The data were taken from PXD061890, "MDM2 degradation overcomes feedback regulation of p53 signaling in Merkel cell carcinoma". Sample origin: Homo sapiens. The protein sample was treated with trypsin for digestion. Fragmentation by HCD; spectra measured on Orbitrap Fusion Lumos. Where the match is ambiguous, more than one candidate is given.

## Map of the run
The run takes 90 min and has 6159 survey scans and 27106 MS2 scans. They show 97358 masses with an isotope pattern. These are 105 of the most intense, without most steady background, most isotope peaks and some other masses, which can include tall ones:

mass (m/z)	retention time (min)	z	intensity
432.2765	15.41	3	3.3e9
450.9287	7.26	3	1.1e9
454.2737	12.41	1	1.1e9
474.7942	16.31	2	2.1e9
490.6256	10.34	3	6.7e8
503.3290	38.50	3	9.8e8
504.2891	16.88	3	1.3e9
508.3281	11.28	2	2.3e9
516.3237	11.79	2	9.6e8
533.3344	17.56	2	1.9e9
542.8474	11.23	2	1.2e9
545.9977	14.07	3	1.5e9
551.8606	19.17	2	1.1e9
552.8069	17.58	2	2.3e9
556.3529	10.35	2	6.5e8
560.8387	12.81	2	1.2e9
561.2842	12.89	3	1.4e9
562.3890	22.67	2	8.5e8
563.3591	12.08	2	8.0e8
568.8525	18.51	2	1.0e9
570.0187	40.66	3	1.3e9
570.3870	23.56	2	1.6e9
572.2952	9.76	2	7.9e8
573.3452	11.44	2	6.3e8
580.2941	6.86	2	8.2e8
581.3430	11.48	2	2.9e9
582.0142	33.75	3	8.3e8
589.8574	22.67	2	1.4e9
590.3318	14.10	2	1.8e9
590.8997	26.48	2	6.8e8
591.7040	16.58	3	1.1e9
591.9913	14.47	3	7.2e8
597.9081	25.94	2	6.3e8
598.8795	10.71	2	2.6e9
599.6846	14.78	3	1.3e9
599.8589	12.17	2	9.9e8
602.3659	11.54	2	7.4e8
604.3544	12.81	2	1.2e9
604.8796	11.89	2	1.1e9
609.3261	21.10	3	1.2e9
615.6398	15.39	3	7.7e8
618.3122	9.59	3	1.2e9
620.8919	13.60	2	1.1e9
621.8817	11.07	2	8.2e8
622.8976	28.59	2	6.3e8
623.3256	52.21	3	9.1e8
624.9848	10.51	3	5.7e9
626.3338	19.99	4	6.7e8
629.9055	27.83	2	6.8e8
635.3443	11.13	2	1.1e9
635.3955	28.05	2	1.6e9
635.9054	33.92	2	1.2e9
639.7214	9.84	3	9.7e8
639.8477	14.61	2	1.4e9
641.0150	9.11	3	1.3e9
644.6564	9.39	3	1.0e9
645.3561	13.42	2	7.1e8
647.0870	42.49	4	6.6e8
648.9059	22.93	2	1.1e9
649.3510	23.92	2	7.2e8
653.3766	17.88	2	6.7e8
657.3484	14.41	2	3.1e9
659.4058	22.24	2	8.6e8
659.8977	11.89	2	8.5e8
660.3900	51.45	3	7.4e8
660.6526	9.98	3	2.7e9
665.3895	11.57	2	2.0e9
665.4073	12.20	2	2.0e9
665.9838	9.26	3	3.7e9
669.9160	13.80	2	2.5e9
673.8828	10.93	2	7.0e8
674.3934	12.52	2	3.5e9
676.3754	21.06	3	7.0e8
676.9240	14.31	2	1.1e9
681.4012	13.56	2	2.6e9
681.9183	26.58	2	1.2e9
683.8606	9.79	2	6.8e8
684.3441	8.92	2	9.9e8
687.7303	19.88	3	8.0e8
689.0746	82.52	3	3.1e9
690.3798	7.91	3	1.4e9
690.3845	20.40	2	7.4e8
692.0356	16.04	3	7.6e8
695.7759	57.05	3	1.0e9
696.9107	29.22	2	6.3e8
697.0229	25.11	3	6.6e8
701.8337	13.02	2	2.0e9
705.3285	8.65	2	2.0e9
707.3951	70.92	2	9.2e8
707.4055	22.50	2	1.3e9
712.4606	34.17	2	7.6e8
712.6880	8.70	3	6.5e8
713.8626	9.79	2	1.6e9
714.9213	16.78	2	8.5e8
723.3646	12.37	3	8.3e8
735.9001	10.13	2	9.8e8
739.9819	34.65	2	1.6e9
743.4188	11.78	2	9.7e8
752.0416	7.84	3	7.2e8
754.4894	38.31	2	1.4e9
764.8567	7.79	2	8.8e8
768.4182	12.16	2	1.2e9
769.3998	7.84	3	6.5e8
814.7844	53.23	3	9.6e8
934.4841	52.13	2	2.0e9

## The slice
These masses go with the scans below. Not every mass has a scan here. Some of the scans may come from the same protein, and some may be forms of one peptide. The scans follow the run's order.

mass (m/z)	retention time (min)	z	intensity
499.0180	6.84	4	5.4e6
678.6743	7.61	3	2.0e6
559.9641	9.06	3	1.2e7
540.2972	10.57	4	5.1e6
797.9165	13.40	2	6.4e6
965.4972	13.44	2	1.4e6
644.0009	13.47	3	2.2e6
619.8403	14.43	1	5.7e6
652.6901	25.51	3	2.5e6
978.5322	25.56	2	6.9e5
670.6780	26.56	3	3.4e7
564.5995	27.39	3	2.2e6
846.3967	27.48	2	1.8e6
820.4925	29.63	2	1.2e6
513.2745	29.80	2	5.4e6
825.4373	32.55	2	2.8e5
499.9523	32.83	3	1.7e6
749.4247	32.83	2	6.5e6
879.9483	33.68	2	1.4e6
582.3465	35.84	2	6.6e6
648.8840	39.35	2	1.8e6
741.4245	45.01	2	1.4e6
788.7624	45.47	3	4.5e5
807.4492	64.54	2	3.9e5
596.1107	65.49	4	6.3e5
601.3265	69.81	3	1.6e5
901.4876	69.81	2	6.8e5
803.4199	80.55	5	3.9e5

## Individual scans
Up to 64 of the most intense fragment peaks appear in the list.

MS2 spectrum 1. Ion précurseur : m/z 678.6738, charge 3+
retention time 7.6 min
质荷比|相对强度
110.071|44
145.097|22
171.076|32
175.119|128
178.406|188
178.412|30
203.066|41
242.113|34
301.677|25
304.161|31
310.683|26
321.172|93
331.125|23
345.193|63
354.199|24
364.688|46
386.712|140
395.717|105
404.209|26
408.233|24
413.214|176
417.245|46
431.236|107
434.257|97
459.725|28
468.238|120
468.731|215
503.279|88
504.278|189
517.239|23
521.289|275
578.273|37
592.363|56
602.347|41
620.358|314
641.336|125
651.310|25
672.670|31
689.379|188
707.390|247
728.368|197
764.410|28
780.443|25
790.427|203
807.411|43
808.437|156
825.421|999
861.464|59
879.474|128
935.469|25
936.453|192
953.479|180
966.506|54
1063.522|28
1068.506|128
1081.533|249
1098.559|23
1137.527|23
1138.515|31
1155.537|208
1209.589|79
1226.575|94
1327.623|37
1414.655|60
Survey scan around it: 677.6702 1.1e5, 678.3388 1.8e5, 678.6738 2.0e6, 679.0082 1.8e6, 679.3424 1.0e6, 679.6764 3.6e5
Peak identities: {"175.119": "y1 +R", "304.161": "y2 +E", "417.245": "y3 +L", "504.278": "y4 +S", "641.336": "y5 +H", "321.172": "y5^2+", "728.368": "y6 +S", "364.688": "y6^2+", "825.421": "y7 +P", "413.214": "y7^2+", "953.479": "y8 +Q", "1068.506": "y9 +D", "1155.537": "y10 +S", "578.273": "y10^2+", "1226.575": "y11 +A", "1327.623": "y12 +T", "1414.655": "y13 +S", "434.257": "b1 +[TMTpro]-E", "521.289": "b2 +S", "620.358": "b3 +V", "707.390": "b4 +S", "808.437": "b5 +T", "879.474": "b6 +A", "966.506": "b7 +S", "1081.533": "b8 +D", "1209.589": "b9 +Q", "807.411": "y7-H2O", "404.209": "y7-H2O^2+", "935.469": "y8-H2O", "936.453": "y8-NH3", "468.238": "y8-H2O^2+", "468.731": "y8-NH3^2+", "1137.527": "y10-H2O", "1138.515": "y10-NH3", "503.279": "b2-H2O", "602.347": "b3-H2O", "689.379": "b4-H2O", "790.427": "b5-H2O", "861.464": "b6-H2O", "1063.522": "b8-H2O", "592.363": "a3", "780.443": "a5", "672.670": "precursor-H2O^3+", "203.066": "int(SD)", "331.125": "int(SDQ)", "651.310": "int(PSHSLE)", "110.071": "Imm-H"}
Assignment: [TMTpro]-ESVSTASDQPSHSLER
P(correct): 99%
Source protein: Isoform 8 of Partitioning defective 3 homolog (PARD3, Q8TEW0-8) (or a close relative)

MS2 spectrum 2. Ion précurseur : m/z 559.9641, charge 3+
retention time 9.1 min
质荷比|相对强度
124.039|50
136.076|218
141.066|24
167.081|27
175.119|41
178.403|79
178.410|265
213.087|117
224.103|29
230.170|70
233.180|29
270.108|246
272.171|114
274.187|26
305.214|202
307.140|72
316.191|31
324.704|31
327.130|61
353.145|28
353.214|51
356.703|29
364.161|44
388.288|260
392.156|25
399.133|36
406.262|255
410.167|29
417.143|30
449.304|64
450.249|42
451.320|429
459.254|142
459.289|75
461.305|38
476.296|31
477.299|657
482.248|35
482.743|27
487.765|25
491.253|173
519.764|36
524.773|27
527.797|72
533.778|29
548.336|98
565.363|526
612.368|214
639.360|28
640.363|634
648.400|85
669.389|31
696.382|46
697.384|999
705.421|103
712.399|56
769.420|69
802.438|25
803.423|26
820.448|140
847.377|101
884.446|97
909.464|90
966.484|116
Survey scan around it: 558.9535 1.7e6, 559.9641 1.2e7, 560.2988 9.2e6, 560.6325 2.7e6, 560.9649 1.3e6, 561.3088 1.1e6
Peak identities: {"451.320": "y1 +K[TMTpro]", "565.363": "y2 +N", "712.399": "y3 +M[Oxidation]", "356.703": "y3^2+", "769.420": "y4 +G", "884.446": "y5 +N[Deamidated]", "491.253": "y6^2+ +P", "519.764": "y7^2+ +G", "406.262": "b1 +[TMTpro]-T", "477.299": "b2 +A", "640.363": "b3 +Y", "697.384": "b4 +G", "909.464": "b6 +PN[Deamidated]", "966.484": "b7 +G", "548.336": "y2-NH3", "648.400": "y3-CH4SO", "324.704": "y3-CH4SO^2+", "705.421": "y4-CH4SO", "820.448": "y5-CH4SO", "459.254": "y6-CH4SO^2+", "482.743": "y6-NH3^2+", "487.765": "y7-CH4SO^2+", "459.289": "b2-H2O", "449.304": "a2", "612.368": "a3", "669.389": "a4", "213.087": "int(PN[Deamidated])", "270.108": "int(GPN[Deamidated])", "327.130": "int(GPN[Deamidated]G)", "417.143": "int(PN[Deamidated]GM[Oxidation])", "136.076": "Imm-Y", "305.214": "tag ion"}
Assignment: [TMTpro]-TAYGPN[Deamidated]GM[Oxidation]NK[TMTpro]
P(correct): 99%
Source protein: T-complex protein 1 subunit theta (CCT8, P50990)

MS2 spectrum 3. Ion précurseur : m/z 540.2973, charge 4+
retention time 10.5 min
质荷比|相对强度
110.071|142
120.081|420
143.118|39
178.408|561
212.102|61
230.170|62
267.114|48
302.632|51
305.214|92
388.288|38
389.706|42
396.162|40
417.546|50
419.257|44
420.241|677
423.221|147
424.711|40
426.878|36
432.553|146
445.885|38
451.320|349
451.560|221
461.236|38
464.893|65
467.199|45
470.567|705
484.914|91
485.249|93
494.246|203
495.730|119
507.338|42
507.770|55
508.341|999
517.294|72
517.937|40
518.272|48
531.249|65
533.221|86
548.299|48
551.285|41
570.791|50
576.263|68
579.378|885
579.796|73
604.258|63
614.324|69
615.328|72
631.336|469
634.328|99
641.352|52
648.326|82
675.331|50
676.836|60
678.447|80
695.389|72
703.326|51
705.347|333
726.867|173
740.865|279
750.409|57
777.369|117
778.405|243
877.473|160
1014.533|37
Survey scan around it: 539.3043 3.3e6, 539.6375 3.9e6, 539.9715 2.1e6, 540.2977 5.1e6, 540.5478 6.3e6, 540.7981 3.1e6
Peak identities: {"451.320": "y1 +K[TMTpro]", "508.341": "y2 +G", "579.378": "y3 +A", "678.447": "y4 +V", "641.352": "y11^2+", "420.241": "b1 +[TMTpro]-D", "517.294": "b2 +P", "631.336": "b3 +N", "778.405": "b4 +F", "877.473": "b5 +V", "1014.533": "b6 +H", "507.770": "b6^2+", "551.285": "b7^2+ +S", "579.796": "b8^2+ +G", "648.326": "b9^2+ +H", "432.553": "b9^3+", "676.836": "b10^2+ +G", "451.560": "b10^3+", "705.347": "b11^2+ +G", "470.567": "b11^3+", "740.865": "b12^2+ +A", "494.246": "b12^3+", "570.791": "b8-H2O^2+", "750.409": "a4", "212.102": "int(PN)", "110.071": "Imm-H", "120.081": "Imm-F", "305.214": "tag ion"}
Assignment: [TMTpro]-DPNFVHSGHGGAVAGK[TMTpro]
P(correct): 99%
Source protein: INO80 complex subunit C (INO80C, Q6PI98)

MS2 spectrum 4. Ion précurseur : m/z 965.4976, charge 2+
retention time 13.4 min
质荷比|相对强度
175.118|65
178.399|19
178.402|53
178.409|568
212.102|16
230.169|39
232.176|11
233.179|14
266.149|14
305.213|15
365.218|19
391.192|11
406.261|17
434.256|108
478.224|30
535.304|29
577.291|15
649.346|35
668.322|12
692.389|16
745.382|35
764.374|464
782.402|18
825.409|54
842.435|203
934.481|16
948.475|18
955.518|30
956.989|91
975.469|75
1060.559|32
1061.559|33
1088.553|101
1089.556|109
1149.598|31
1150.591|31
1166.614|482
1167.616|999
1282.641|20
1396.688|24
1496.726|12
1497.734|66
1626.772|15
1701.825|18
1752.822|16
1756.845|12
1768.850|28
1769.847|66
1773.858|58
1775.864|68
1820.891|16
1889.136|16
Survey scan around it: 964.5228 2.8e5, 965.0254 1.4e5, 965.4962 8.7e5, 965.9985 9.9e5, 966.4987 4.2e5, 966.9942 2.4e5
Peak identities: {"175.118": "y1 +R", "391.192": "y3 +SE", "478.224": "y4 +S", "577.291": "y5 +V", "745.382": "y7 +PA", "842.435": "y8 +P", "955.518": "y9 +L", "1166.614": "y11 +PN", "1496.726": "y14 +TND", "434.256": "b1 +[TMTpro]-E", "535.304": "b2 +T", "649.346": "b3 +N", "764.374": "b4 +D", "975.469": "b6 +PN", "1088.553": "b7 +L", "825.409": "y8-NH3", "406.261": "a1", "1060.559": "a7", "212.102": "int(PN)", "266.149": "int(PPA)", "365.218": "int(PPAV)", "305.213": "tag ion", "1061.559": "a7 13C", "1089.556": "b7 13C"}
Assignment: [TMTpro]-ETNDPNLPPAVSSER
P(correct): 99%
Source protein: Nuclear receptor coactivator 2 (NCOA2, Q15596)

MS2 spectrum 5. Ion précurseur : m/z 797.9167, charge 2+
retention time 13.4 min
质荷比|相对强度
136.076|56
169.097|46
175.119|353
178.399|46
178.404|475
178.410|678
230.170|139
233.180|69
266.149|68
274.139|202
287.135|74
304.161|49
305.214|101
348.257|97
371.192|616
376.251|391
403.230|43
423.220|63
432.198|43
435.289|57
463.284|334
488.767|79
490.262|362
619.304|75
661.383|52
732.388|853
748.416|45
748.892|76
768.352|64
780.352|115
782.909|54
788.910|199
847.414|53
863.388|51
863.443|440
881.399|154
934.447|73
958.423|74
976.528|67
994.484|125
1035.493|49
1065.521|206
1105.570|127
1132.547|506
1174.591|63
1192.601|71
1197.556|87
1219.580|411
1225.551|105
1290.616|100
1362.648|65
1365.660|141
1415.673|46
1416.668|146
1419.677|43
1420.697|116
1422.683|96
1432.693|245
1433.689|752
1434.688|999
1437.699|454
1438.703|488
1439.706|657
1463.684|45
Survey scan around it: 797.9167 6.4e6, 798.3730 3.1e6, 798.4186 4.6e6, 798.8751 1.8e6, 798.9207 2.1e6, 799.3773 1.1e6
Peak identities: {"175.119": "y1 +R", "304.161": "y2 +E", "403.230": "y3 +V", "490.262": "y4 +S", "619.304": "y5 +E", "732.388": "y6 +I", "847.414": "y7 +D", "934.447": "y8 +S", "1035.493": "y9 +T", "1132.547": "y10 +P", "1219.580": "y11 +S", "376.251": "b1 +[TMTpro]-A", "463.284": "b2 +S", "661.383": "b4 +PT", "748.416": "b5 +S", "863.443": "b6 +D", "976.528": "b7 +I", "1105.570": "b8 +E", "1192.601": "b9 +S", "287.135": "y2-NH3", "1174.591": "b9-H2O", "348.257": "a1", "435.289": "a2", "788.910": "precursor-H2O^2+", "305.214": "tag ion"}
Assignment: [TMTpro]-ASPTSDIESVER
P(correct): 99%
Source protein: DDB1- and CUL4-associated factor 5 (DCAF5, Q96JK2)

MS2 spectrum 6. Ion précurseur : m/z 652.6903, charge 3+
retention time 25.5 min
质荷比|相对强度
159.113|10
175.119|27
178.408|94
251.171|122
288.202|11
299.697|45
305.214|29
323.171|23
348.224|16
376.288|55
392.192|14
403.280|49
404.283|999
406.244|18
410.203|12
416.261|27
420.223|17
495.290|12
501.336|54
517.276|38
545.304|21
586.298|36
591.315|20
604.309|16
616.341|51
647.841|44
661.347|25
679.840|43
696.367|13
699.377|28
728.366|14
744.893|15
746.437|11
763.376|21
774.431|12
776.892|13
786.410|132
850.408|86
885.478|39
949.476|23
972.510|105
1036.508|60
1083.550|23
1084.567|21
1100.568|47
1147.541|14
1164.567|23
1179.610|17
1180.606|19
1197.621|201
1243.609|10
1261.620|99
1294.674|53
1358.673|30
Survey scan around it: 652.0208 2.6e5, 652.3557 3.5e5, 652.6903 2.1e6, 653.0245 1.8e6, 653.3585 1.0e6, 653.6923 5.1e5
Peak identities: {"175.119": "y1 +R", "288.202": "y2 +L", "416.261": "y3 +Q", "545.304": "y4 +E", "616.341": "y5 +A", "763.376": "y6 +M[Oxidation]", "850.408": "y7 +S", "949.476": "y8 +V", "1036.508": "y9 +S", "1164.567": "y10 +Q", "1261.620": "y11 +P", "1358.673": "y12 +P", "679.840": "y12^2+", "728.366": "y13^2+ +P", "776.892": "y14^2+ +P", "404.283": "b1 +[TMTpro]-V", "501.336": "b2 +P", "699.377": "y6-CH4SO", "786.410": "y7-CH4SO", "885.478": "y8-CH4SO", "972.510": "y9-CH4SO", "1100.568": "y10-CH4SO", "1147.541": "y10-NH3", "1197.621": "y11-CH4SO", "1243.609": "y11-H2O", "1294.674": "y12-CH4SO", "647.841": "y12-CH4SO^2+", "696.367": "y13-CH4SO^2+", "744.893": "y14-CH4SO^2+", "376.288": "a1", "323.171": "int(PPQ)", "410.203": "int(PPQS)", "420.223": "int(PPPQ)", "517.276": "int(PPPPQ)", "604.309": "int(PPPPQS)", "305.214": "tag ion"}
Assignment: [TMTpro]-VPPPPQSVSM[Oxidation]AEQLR
P(correct): 99%
Source protein: SHC-transforming protein 1 (SHC1, P29353)

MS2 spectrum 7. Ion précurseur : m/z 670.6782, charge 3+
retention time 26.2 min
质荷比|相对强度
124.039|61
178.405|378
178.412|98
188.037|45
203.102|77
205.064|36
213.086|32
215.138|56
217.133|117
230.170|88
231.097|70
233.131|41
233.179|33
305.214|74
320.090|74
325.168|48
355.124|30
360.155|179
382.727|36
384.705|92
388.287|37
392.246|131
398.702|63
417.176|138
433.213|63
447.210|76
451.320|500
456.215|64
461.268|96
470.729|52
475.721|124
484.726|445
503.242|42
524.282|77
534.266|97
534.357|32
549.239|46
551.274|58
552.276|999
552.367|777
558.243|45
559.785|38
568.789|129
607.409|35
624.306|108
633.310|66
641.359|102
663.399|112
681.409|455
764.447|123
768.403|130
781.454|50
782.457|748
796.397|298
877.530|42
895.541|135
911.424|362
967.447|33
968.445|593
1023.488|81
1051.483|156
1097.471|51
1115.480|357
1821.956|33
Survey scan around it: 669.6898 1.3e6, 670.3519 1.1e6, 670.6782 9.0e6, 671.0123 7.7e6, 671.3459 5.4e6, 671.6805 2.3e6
Peak identities: {"451.320": "y1 +K[TMTpro]", "552.367": "y2 +T", "681.409": "y3 +E", "782.457": "y4 +T", "895.541": "y5 +I", "392.246": "b1 +[TMTpro]-S", "552.276": "b2 +C[Carbamidomethyl]", "796.397": "b4 +PF", "911.424": "b5 +D", "968.445": "b6 +G", "1115.480": "b7 +M[Oxidation]", "534.357": "y2-H2O", "663.399": "y3-H2O", "764.447": "y4-H2O", "382.727": "y4-H2O^2+", "877.530": "y5-H2O", "534.266": "b2-H2O", "1051.483": "b7-CH4SO", "1097.471": "b7-H2O", "524.282": "a2", "768.403": "a4", "203.102": "int(TE-CO)", "205.064": "int(GM[Oxidation])", "213.086": "int(TE-H2O)", "215.138": "int(IT)", "231.097": "int(TE)", "320.090": "int(DGM[Oxidation])", "360.155": "int(PFD)", "417.176": "int(PFDG)", "305.214": "tag ion"}
Assignment: [TMTpro]-SC[Carbamidomethyl]PFDGM[Oxidation]ITETK[TMTpro]
P(correct): 99%
Source protein: T-complex protein 1 subunit theta (CCT8, P50990)

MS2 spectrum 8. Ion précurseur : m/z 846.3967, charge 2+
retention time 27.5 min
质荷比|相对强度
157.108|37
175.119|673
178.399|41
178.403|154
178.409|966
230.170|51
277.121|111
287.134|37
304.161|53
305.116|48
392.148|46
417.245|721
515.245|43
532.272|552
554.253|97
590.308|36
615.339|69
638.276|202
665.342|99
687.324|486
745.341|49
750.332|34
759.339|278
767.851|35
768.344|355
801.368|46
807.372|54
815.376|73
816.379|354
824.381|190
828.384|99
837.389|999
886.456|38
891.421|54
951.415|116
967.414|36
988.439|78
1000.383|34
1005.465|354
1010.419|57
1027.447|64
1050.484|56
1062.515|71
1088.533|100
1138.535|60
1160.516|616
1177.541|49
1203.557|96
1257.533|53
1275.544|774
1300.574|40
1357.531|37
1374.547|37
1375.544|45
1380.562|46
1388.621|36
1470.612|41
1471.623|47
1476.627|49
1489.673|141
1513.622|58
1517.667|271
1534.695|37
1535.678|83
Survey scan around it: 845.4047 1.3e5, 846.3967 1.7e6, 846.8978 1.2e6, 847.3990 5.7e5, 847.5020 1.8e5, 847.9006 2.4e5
Peak identities: {"175.119": "y1 +R", "304.161": "y2 +E", "417.245": "y3 +I", "532.272": "y4 +D", "891.421": "y7 +LMD", "1005.465": "y8 +N", "687.324": "b4", "801.368": "b5 +N", "1160.516": "b8 +LMD", "1275.544": "b9 +D", "1388.621": "b10 +I", "1517.667": "b11 +E", "157.108": "y1-H2O", "287.134": "y2-NH3", "515.245": "y4-NH3", "988.439": "y8-NH3", "1257.533": "b9-H2O", "1489.673": "a11", "837.389": "precursor-H2O^2+"}
Assignment: [TMTpro]-GSTDNLMDDIER with a sodium ion in place of a proton (+21.982 Da); the site is not settled
P(correct): 90%
Source protein: T-complex protein 1 subunit theta (CCT8, P50990)

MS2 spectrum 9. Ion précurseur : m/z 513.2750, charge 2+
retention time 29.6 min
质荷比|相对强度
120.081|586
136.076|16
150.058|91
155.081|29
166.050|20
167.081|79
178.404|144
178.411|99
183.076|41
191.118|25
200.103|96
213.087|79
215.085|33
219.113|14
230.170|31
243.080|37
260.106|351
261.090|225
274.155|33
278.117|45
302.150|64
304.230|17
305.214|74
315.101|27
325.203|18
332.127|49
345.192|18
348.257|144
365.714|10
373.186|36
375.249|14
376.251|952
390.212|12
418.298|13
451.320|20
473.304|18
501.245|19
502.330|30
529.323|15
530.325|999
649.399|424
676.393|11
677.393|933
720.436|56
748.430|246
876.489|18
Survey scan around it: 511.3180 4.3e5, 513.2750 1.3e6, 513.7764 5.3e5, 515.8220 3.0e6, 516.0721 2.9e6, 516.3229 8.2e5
Peak identities: {"150.058": "y1 +M", "278.117": "y2 +Q", "376.251": "b1 +[TMTpro]-A", "473.304": "b2 +P", "530.325": "b3 +G", "677.393": "b4 +F", "748.430": "b5 +A", "876.489": "b6 +Q", "260.106": "y2-H2O", "261.090": "y2-NH3", "332.127": "y3-NH3", "348.257": "a1", "502.330": "a3", "649.399": "a4", "720.436": "a5", "155.081": "int(PG)", "191.118": "int(FA-CO)", "200.103": "int(AQ)", "219.113": "int(FA)", "302.150": "int(PGF)", "373.186": "int(PGFA)", "501.245": "int(PGFAQ)", "120.081": "Imm-F", "305.214": "tag ion"}
Assignment: [TMTpro]-APGFAQM
P(correct): 99%
Source protein: T-complex protein 1 subunit theta (CCT8, P50990)

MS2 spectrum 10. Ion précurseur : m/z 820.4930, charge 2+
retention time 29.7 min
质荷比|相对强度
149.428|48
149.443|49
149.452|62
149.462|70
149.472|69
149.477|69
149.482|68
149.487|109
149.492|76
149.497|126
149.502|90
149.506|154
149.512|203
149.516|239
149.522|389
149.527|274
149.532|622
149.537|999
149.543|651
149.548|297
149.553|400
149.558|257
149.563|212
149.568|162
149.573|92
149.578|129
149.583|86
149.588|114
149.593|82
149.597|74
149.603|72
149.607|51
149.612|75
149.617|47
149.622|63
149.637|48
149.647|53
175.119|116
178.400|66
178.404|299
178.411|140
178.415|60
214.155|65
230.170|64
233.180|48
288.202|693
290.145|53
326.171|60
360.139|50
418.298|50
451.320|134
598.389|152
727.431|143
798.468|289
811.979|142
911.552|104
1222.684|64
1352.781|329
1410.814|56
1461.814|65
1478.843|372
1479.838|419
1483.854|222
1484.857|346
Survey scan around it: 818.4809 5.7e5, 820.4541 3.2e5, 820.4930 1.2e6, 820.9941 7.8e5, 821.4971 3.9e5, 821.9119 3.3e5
Peak identities: {"175.119": "y1 +R", "288.202": "y2 +L", "1222.684": "y7", "418.298": "b1 +[TMTpro]-L", "1352.781": "b6", "811.979": "precursor-NH3^2+"}
Assignment: [TMTpro]-LNSK[TMTpro]WDLR
P(correct): 85%
Source protein: T-complex protein 1 subunit theta (CCT8, P50990)

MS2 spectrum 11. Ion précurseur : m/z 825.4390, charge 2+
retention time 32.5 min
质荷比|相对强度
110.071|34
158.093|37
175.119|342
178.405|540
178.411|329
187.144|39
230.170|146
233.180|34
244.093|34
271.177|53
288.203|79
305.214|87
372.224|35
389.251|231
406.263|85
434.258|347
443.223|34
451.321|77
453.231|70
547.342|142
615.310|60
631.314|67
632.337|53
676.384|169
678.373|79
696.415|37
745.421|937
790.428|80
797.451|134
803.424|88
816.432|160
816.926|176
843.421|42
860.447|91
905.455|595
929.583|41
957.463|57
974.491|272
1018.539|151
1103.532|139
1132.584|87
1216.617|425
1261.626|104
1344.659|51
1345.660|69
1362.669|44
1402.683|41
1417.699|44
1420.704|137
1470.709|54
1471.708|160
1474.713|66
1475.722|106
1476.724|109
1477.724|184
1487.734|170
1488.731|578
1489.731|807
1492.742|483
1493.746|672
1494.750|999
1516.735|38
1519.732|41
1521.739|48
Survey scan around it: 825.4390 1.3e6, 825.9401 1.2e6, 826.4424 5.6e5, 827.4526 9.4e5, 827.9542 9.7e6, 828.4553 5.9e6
Peak identities: {"175.119": "y1 +R", "288.203": "y2 +L", "389.251": "y3 +T", "632.337": "y5 +NE", "745.421": "y6 +L", "860.447": "y7 +D", "974.491": "y8 +N", "1103.532": "y9 +E", "1216.617": "y10 +L", "434.258": "b1 +[TMTpro]-E", "547.342": "b2 +L", "676.384": "b3 +E", "790.428": "b4 +N", "905.455": "b5 +D", "1018.539": "b6 +L", "1132.584": "b7 +N", "1261.626": "b8 +E", "1362.669": "b9 +T", "158.093": "y1-NH3", "271.177": "y2-NH3", "372.224": "y3-NH3", "615.310": "y5-NH3", "843.421": "y7-NH3", "957.463": "y8-NH3", "1344.659": "b9-H2O", "406.263": "a1", "816.432": "precursor-H2O^2+", "816.926": "precursor-NH3^2+", "244.093": "int(EN)", "305.214": "tag ion", "1345.660": "b9-H2O 13C"}
Assignment: [TMTpro]-ELENDLNETLR
P(correct): 99%
Source protein: DENN domain-containing protein 1B (DENND1B, Q6P3S1)

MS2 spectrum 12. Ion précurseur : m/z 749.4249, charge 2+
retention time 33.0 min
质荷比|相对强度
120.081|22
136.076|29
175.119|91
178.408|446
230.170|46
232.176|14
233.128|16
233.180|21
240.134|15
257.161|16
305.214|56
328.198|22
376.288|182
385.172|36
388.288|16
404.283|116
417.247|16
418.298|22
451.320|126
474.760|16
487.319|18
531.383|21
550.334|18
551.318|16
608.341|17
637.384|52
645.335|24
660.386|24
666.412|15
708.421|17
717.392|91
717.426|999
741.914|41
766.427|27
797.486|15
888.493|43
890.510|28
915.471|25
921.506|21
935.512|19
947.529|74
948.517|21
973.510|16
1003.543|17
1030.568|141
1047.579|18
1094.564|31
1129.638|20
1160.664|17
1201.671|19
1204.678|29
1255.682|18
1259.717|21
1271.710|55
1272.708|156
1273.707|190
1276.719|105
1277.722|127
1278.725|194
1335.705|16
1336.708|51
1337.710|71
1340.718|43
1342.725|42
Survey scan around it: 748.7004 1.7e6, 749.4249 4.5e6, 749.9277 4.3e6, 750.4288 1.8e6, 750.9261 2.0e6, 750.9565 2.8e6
Peak identities: {"175.119": "y1 +R", "550.334": "y4 +YLV", "890.510": "y8", "947.529": "y9 +G", "1094.564": "y10 +M[Oxidation]", "404.283": "b1 +[TMTpro]-V", "551.318": "b2 +M[Oxidation]", "608.341": "b3 +G", "948.517": "b7", "257.161": "y2-NH3", "1030.568": "y10-CH4SO", "487.319": "b2-CH4SO", "797.486": "b6-CH4SO", "1047.579": "b8-CH4SO", "1160.664": "b9-CH4SO", "376.288": "a1", "717.426": "precursor-CH4SO^2+", "136.076": "Imm-Y", "305.214": "tag ion"}
Assignment: [TMTpro]-VM[Oxidation]GPGVSYLVR
P(correct): 90%
Source protein: SHC-transforming protein 1 (SHC1, P29353)

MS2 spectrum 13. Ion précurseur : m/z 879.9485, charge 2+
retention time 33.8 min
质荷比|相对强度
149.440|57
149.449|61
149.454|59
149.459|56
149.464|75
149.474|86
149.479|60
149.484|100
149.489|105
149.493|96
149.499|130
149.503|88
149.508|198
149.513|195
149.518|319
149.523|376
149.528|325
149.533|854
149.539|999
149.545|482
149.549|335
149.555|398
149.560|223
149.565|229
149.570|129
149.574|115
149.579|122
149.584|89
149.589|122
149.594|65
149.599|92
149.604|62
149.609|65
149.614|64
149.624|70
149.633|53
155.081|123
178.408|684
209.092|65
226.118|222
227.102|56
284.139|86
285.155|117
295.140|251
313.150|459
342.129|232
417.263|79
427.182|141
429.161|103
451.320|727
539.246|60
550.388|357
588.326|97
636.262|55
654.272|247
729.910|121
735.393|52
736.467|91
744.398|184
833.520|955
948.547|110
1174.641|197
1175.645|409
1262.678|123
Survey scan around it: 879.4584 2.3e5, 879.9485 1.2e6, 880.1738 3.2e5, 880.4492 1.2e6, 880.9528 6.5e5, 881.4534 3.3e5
Peak identities: {"451.320": "y1 +K[TMTpro]", "550.388": "y2 +V", "736.467": "y3 +W", "833.520": "y4 +P", "948.547": "y5 +D", "1174.641": "y7 +PE", "427.182": "b4"}
Assignment: [Acetyl]-TEPGASPEDPWVK[TMTpro]
P(correct): 99%
Source protein: Max-like protein X (MLX, Q9UH92)

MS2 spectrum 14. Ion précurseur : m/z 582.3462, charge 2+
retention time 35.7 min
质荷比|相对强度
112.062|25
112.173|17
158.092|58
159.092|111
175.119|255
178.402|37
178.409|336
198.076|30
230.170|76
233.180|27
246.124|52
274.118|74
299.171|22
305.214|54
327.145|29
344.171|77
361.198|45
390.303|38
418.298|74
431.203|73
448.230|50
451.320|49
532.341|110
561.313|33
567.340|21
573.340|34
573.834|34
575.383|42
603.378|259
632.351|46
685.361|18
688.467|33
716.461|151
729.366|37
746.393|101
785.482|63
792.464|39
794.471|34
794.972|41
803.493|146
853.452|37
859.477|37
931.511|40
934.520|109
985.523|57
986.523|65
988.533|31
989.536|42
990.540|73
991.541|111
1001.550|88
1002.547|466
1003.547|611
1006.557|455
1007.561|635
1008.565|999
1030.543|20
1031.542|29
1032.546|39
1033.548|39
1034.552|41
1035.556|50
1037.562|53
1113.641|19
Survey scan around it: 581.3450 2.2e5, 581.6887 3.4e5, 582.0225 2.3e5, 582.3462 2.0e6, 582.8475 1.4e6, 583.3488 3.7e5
Peak identities: {"175.119": "y1 +R", "361.198": "y2 +W", "448.230": "y3 +S", "632.351": "y5 +LA", "746.393": "y6 +N", "418.298": "b1 +[TMTpro]-L", "532.341": "b2 +N", "716.461": "b4 +LA", "803.493": "b5 +S", "158.092": "y1-NH3", "344.171": "y2-NH3", "431.203": "y3-NH3", "729.366": "y6-NH3", "785.482": "b5-H2O", "390.303": "a1", "688.467": "a4", "573.340": "precursor-H2O^2+", "573.834": "precursor-NH3^2+", "299.171": "int(NLA)", "159.092": "Imm-W", "305.214": "tag ion"}
Assignment: [TMTpro]-LNLASWR
P(correct): 55%
Next best: [TMTpro]-LNLSAWR, probability 20%

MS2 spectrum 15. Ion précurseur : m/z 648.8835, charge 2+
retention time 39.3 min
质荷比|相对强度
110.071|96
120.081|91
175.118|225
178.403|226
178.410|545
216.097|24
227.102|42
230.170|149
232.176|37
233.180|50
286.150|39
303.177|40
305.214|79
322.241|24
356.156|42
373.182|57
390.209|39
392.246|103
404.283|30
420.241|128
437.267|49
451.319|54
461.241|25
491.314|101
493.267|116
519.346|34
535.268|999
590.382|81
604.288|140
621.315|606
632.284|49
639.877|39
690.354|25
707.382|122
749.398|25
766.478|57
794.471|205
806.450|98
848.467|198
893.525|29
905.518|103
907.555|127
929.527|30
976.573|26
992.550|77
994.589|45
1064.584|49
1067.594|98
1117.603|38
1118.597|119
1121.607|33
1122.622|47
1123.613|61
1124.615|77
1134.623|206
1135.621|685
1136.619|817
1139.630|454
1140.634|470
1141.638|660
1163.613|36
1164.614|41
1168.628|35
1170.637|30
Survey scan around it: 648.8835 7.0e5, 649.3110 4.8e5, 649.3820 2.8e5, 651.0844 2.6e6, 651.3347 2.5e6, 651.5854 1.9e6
Peak identities: {"175.118": "y1 +R", "303.177": "y2 +Q", "390.209": "y3 +S", "707.382": "y6 +GFL", "806.450": "y7 +V", "905.518": "y8 +V", "392.246": "b1 +[TMTpro]-S", "491.314": "b2 +V", "590.382": "b3 +V", "794.471": "b5 +GF", "907.555": "b6 +L", "994.589": "b7 +S", "286.150": "y2-NH3", "373.182": "y3-NH3", "690.354": "y6-NH3", "976.573": "b7-H2O", "766.478": "a5", "639.877": "precursor-H2O^2+", "120.081": "Imm-F", "305.214": "tag ion"}
Assignment: [TMTpro]-SVVGFLSQR
P(correct): 99%
Source protein: DDB1- and CUL4-associated factor 5 (DCAF5, Q96JK2)

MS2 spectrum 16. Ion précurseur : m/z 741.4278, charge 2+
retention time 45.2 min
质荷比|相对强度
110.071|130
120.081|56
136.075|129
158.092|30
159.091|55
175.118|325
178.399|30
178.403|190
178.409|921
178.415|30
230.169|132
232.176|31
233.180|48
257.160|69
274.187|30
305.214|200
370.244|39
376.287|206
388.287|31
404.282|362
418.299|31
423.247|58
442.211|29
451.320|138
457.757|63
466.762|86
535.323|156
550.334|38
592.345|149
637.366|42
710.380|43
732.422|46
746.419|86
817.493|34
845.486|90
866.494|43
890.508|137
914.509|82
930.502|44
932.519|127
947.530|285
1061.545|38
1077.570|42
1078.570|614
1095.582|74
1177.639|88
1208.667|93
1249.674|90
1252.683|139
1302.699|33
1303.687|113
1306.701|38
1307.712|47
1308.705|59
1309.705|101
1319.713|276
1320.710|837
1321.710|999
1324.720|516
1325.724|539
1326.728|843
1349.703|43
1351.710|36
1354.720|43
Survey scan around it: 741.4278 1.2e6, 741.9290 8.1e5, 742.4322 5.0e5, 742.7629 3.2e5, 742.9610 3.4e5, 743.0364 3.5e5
Compared with scan 12, the neutral mass is about 15.99 Da lighter. Recurring here: scan 12's b1, y1, y4, y8 and y9. Moved by the same mass: scan 12's b2 to 535.323, b3 to 592.345, b7 to 932.519, y10 to 1078.570.
Peak identities: {"175.118": "y1 +R", "274.187": "y2 +V", "550.334": "y4 +YL", "637.366": "y5 +S", "890.508": "y8 +PGV", "947.530": "y9 +G", "1078.570": "y10 +M", "404.282": "b1 +[TMTpro]-V", "535.323": "b2 +M", "592.345": "b3 +G", "746.419": "b5 +PG", "845.486": "b6 +V", "932.519": "b7 +S", "1095.582": "b8 +Y", "1208.667": "b9 +L", "158.092": "y1-NH3", "257.160": "y2-NH3", "370.244": "y3-NH3", "930.502": "y9-NH3", "1061.545": "y10-NH3", "914.509": "b7-H2O", "1077.570": "b8-H2O", "376.287": "a1", "817.493": "a6", "732.422": "precursor-H2O^2+", "136.075": "Imm-Y", "305.214": "tag ion"}
Assignment: [TMTpro]-VMGPGVSYLVR
P(correct): 99%
Source protein: SHC-transforming protein 1 (SHC1, P29353)

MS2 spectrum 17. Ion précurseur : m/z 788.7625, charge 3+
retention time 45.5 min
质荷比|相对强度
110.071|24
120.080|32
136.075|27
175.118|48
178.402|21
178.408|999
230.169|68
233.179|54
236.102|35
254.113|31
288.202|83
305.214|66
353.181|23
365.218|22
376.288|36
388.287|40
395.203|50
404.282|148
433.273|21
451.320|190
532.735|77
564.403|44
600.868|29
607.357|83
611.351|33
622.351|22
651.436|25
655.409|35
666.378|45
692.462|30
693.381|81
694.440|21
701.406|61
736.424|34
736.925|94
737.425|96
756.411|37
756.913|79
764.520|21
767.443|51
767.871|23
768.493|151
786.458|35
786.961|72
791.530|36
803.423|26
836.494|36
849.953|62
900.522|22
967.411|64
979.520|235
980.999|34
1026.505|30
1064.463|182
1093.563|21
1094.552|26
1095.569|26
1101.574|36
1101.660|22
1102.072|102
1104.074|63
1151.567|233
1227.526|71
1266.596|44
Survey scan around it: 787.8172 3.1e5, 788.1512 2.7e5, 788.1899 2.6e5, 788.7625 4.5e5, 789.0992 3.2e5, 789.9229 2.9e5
Peak identities: -
Assignment: no reliable match

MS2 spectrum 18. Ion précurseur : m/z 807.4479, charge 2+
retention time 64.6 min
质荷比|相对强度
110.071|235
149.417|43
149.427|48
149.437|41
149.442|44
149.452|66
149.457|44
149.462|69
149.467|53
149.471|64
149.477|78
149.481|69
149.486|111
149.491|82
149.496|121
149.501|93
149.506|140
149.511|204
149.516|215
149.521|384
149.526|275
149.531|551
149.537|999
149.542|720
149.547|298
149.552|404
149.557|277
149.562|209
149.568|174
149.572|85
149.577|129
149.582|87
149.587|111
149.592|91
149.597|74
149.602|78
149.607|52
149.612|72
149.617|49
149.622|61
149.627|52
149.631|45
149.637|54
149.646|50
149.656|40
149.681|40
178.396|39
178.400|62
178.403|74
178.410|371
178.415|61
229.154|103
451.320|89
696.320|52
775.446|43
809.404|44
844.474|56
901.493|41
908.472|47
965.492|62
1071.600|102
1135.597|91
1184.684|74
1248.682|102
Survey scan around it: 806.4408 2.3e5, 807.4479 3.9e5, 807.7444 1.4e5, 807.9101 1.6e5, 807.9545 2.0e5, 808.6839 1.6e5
Peak identities: {"229.154": "y2 +PL", "696.320": "b3 +[TMTpro]-EM[Oxidation]D", "809.404": "b4 +L", "908.472": "b5 +V", "965.492": "b6 +G", "1135.597": "b8 +LG", "1248.682": "b9 +L", "844.474": "b5-CH4SO", "901.493": "b6-CH4SO", "1071.600": "b8-CH4SO", "1184.684": "b9-CH4SO", "775.446": "precursor-CH4SO^2+", "110.071": "Imm-H"}
Assignment: [TMTpro]-EM[Oxidation]DLVGLGLHPL
P(correct): 65%
Source protein: ATP-dependent RNA helicase DDX54 (DDX54, Q8TDD1), if the peptide is right

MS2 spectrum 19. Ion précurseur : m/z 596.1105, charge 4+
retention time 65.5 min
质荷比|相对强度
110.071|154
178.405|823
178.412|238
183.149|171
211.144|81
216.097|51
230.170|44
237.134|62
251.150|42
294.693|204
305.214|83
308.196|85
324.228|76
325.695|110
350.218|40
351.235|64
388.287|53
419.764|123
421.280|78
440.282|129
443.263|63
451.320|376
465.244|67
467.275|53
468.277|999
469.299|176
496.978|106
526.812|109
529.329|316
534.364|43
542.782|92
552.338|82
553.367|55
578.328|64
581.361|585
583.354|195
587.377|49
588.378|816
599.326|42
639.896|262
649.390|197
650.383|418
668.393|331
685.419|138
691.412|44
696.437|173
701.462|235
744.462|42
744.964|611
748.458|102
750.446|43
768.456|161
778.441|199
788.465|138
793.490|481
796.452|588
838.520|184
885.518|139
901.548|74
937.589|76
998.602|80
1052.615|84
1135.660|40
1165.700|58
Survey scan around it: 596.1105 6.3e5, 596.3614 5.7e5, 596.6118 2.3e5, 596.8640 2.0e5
Peak identities: {"451.320": "y1 +K[TMTpro]", "588.378": "y2 +H", "294.693": "y2^2+", "701.462": "y3 +I", "351.235": "y3^2+", "838.520": "y4 +H", "419.764": "y4^2+", "937.589": "y5 +V", "469.299": "y5^2+", "1052.615": "y6 +D", "526.812": "y6^2+", "1165.700": "y7 +L", "583.354": "y7^2+", "639.896": "y8^2+ +L", "696.437": "y9^2+ +L", "744.964": "y10^2+ +P", "496.978": "y10^3+", "793.490": "y11^2+ +P", "529.329": "y11^3+", "468.277": "b1 +[TMTpro]-Y", "581.361": "b2 +I", "668.393": "b3 +S", "796.452": "b4 +Q", "650.383": "b3-H2O", "778.441": "b4-H2O", "440.282": "a1", "553.367": "a2", "768.456": "a4", "183.149": "int(PL-CO)", "211.144": "int(PL)", "216.097": "int(SQ)", "237.134": "int(VH)", "251.150": "int(HI)", "308.196": "int(PPL)", "324.228": "int(PLL)", "350.218": "int(VHI)", "421.280": "int(PPLL)", "465.244": "int(LDVH)", "534.364": "int(PPLLL)", "552.338": "int(PLLLD)", "649.390": "int(PPLLLD)", "110.071": "Imm-H", "305.214": "tag ion"}
Assignment: [TMTpro]-YISQPPLLLDVHIHK[TMTpro]
P(correct): 99%
Source protein: ER degradation-enhancing alpha-mannosidase-like protein 3 (EDEM3, Q9BZQ6)

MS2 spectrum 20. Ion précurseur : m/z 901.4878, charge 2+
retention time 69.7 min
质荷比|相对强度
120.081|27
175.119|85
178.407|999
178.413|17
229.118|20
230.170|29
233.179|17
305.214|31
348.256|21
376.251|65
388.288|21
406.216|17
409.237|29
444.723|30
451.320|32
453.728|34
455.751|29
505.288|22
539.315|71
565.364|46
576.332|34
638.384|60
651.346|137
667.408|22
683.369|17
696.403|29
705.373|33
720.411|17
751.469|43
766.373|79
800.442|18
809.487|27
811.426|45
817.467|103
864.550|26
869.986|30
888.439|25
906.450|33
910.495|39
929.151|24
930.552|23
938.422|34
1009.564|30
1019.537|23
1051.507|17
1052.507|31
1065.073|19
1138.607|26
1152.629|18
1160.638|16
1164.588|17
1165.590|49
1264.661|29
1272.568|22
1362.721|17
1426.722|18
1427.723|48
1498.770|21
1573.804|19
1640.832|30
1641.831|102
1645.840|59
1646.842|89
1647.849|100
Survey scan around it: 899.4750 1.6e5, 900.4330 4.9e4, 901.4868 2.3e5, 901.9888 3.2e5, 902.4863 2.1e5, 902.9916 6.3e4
Peak identities: {"175.119": "y1 +R", "651.346": "y5", "766.373": "y6 +D", "938.422": "y8 +GD", "1051.507": "y9 +L", "1164.588": "y10 +L", "1426.722": "y12 +YV", "376.251": "b1 +[TMTpro]-A", "539.315": "b2 +Y", "638.384": "b3 +V", "751.469": "b4 +L", "864.550": "b5 +L", "348.256": "a1", "120.081": "Imm-F", "305.214": "tag ion"}
Assignment: [TMTpro]-AYVLLGDDSFLER
P(correct): 99%
Source protein: ER degradation-enhancing alpha-mannosidase-like protein 3 (EDEM3, Q9BZQ6)

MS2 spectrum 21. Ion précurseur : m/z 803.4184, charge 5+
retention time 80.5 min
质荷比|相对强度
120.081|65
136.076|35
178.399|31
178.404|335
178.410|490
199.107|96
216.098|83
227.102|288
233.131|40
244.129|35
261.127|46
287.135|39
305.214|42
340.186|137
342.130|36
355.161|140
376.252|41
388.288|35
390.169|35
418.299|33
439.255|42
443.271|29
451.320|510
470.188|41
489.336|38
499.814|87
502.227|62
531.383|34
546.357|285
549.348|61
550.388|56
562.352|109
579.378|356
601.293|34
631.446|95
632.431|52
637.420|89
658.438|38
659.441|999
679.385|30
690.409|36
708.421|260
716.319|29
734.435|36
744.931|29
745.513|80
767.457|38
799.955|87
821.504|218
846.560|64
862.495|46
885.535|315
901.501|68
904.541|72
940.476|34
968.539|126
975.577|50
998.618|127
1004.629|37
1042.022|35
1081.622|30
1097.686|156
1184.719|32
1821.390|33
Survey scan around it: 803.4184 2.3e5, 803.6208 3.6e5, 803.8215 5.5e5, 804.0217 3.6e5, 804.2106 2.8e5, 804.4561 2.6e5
Peak identities: {"451.320": "y1 +K[TMTpro]", "579.378": "y2 +Q", "708.421": "y3 +E", "821.504": "y4 +L", "968.539": "y5 +M[Oxidation]", "1081.622": "y6 +I", "376.252": "b1 +[TMTpro]-A", "489.336": "b2 +L", "546.357": "b3 +G", "659.441": "b4 +I", "885.535": "b6 +PE", "998.618": "b7 +L", "1097.686": "b8 +V", "1184.719": "b9 +S", "562.352": "y2-NH3", "690.409": "y3-H2O", "904.541": "y5-CH4SO", "631.446": "a4", "199.107": "int(PE-CO)", "216.098": "int(SQ)", "227.102": "int(PE)", "233.131": "int(IM[Oxidation]-CO)", "261.127": "int(IM[Oxidation])", "287.135": "int(SQA)", "340.186": "int(IPE)", "342.130": "int(DPE)", "355.161": "int(PEQ)", "390.169": "int(M[Oxidation]LE)", "439.255": "int(PELV)", "470.188": "int(DPEQ)", "502.227": "int(PEQF)", "120.081": "Imm-F", "305.214": "tag ion"}
Assignment: [TMTpro]-ALGIPELVSQSQAVDPEQFSSQDSNIM[Oxidation]LEQK[TMTpro]
P(correct): 90%
Source protein: Nuclear receptor coactivator 2 (NCOA2, Q15596)

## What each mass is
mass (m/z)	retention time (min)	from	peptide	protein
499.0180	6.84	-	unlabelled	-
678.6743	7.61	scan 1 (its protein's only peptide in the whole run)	[TMTpro]-ESVSTASDQPSHSLER	PARD3 (or a close relative) (rests on one peptide)
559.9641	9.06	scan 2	[TMTpro]-TAYGPN[Deamidated]GM[Oxidation]NK[TMTpro]	CCT8
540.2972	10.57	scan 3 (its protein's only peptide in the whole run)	[TMTpro]-DPNFVHSGHGGAVAGK[TMTpro]	INO80C (rests on one peptide)
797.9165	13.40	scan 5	[TMTpro]-ASPTSDIESVER	DCAF5
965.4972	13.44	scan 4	[TMTpro]-ETNDPNLPPAVSSER	NCOA2
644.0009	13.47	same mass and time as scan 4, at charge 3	[TMTpro]-ETNDPNLPPAVSSER	NCOA2
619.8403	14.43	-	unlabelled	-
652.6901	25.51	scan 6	[TMTpro]-VPPPPQSVSM[Oxidation]AEQLR	SHC1
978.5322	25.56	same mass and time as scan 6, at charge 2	[TMTpro]-VPPPPQSVSM[Oxidation]AEQLR	SHC1
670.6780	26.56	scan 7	[TMTpro]-SC[Carbamidomethyl]PFDGM[Oxidation]ITETK[TMTpro]	CCT8
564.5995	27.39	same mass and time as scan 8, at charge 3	[TMTpro]-GSTDNLMDDIER with a sodium ion in place of a proton (+21.982 Da) (unlocalised)	CCT8
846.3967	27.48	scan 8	[TMTpro]-GSTDNLMDDIER, carrying a sodium ion in place of a proton (+21.982 Da) at an undetermined site	CCT8
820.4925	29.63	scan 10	[TMTpro]-LNSK[TMTpro]WDLR	CCT8
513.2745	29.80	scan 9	[TMTpro]-APGFAQM	CCT8
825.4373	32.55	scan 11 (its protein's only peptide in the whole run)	[TMTpro]-ELENDLNETLR	DENND1B (rests on one peptide)
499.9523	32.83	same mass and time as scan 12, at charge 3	[TMTpro]-VM[Oxidation]GPGVSYLVR	SHC1
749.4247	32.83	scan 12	[TMTpro]-VM[Oxidation]GPGVSYLVR	SHC1
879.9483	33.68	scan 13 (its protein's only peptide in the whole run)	[Acetyl]-TEPGASPEDPWVK[TMTpro]	MLX (rests on one peptide)
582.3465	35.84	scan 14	[TMTpro]-LNLASWR (uncertain)	-
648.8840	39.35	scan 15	[TMTpro]-SVVGFLSQR	DCAF5
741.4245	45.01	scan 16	[TMTpro]-VMGPGVSYLVR	SHC1
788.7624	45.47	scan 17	unlabelled	-
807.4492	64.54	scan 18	[TMTpro]-EM[Oxidation]DLVGLGLHPL (uncertain)	DDX54, if the peptide is right
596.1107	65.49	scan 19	[TMTpro]-YISQPPLLLDVHIHK[TMTpro]	EDEM3
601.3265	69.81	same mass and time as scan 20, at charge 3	[TMTpro]-AYVLLGDDSFLER	EDEM3
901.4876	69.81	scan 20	[TMTpro]-AYVLLGDDSFLER	EDEM3
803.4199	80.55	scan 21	[TMTpro]-ALGIPELVSQSQAVDPEQFSSQDSNIM[Oxidation]LEQK[TMTpro]	NCOA2

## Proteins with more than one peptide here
- Scans 2, 7, 8, 9 and 10: 5 peptides of T-complex protein 1 subunit theta (CCT8, P50990). These scans cover residues 8-14, 45-54, 243-254, 315-322 and 379-390 of its 548 residues.
- Scans 4 and 21: 2 peptides of Nuclear receptor coactivator 2 (NCOA2, Q15596). These scans cover residues 611-625 and 1099-1129 of its 1464 residues.
- Scans 5 and 15: 2 peptides of DDB1- and CUL4-associated factor 5 (DCAF5, Q96JK2). These scans cover residues 13-21 and 647-658 of its 942 residues.
- Scans 6, 12 and 16: 2 peptides of SHC-transforming protein 1 (SHC1, P29353). These scans cover residues 155-165 and 470-484 of its 583 residues.
- Scans 19 and 20: 2 peptides of ER degradation-enhancing alpha-mannosidase-like protein 3 (EDEM3, Q9BZQ6). These scans cover residues 302-314 and 325-339 of its 932 residues.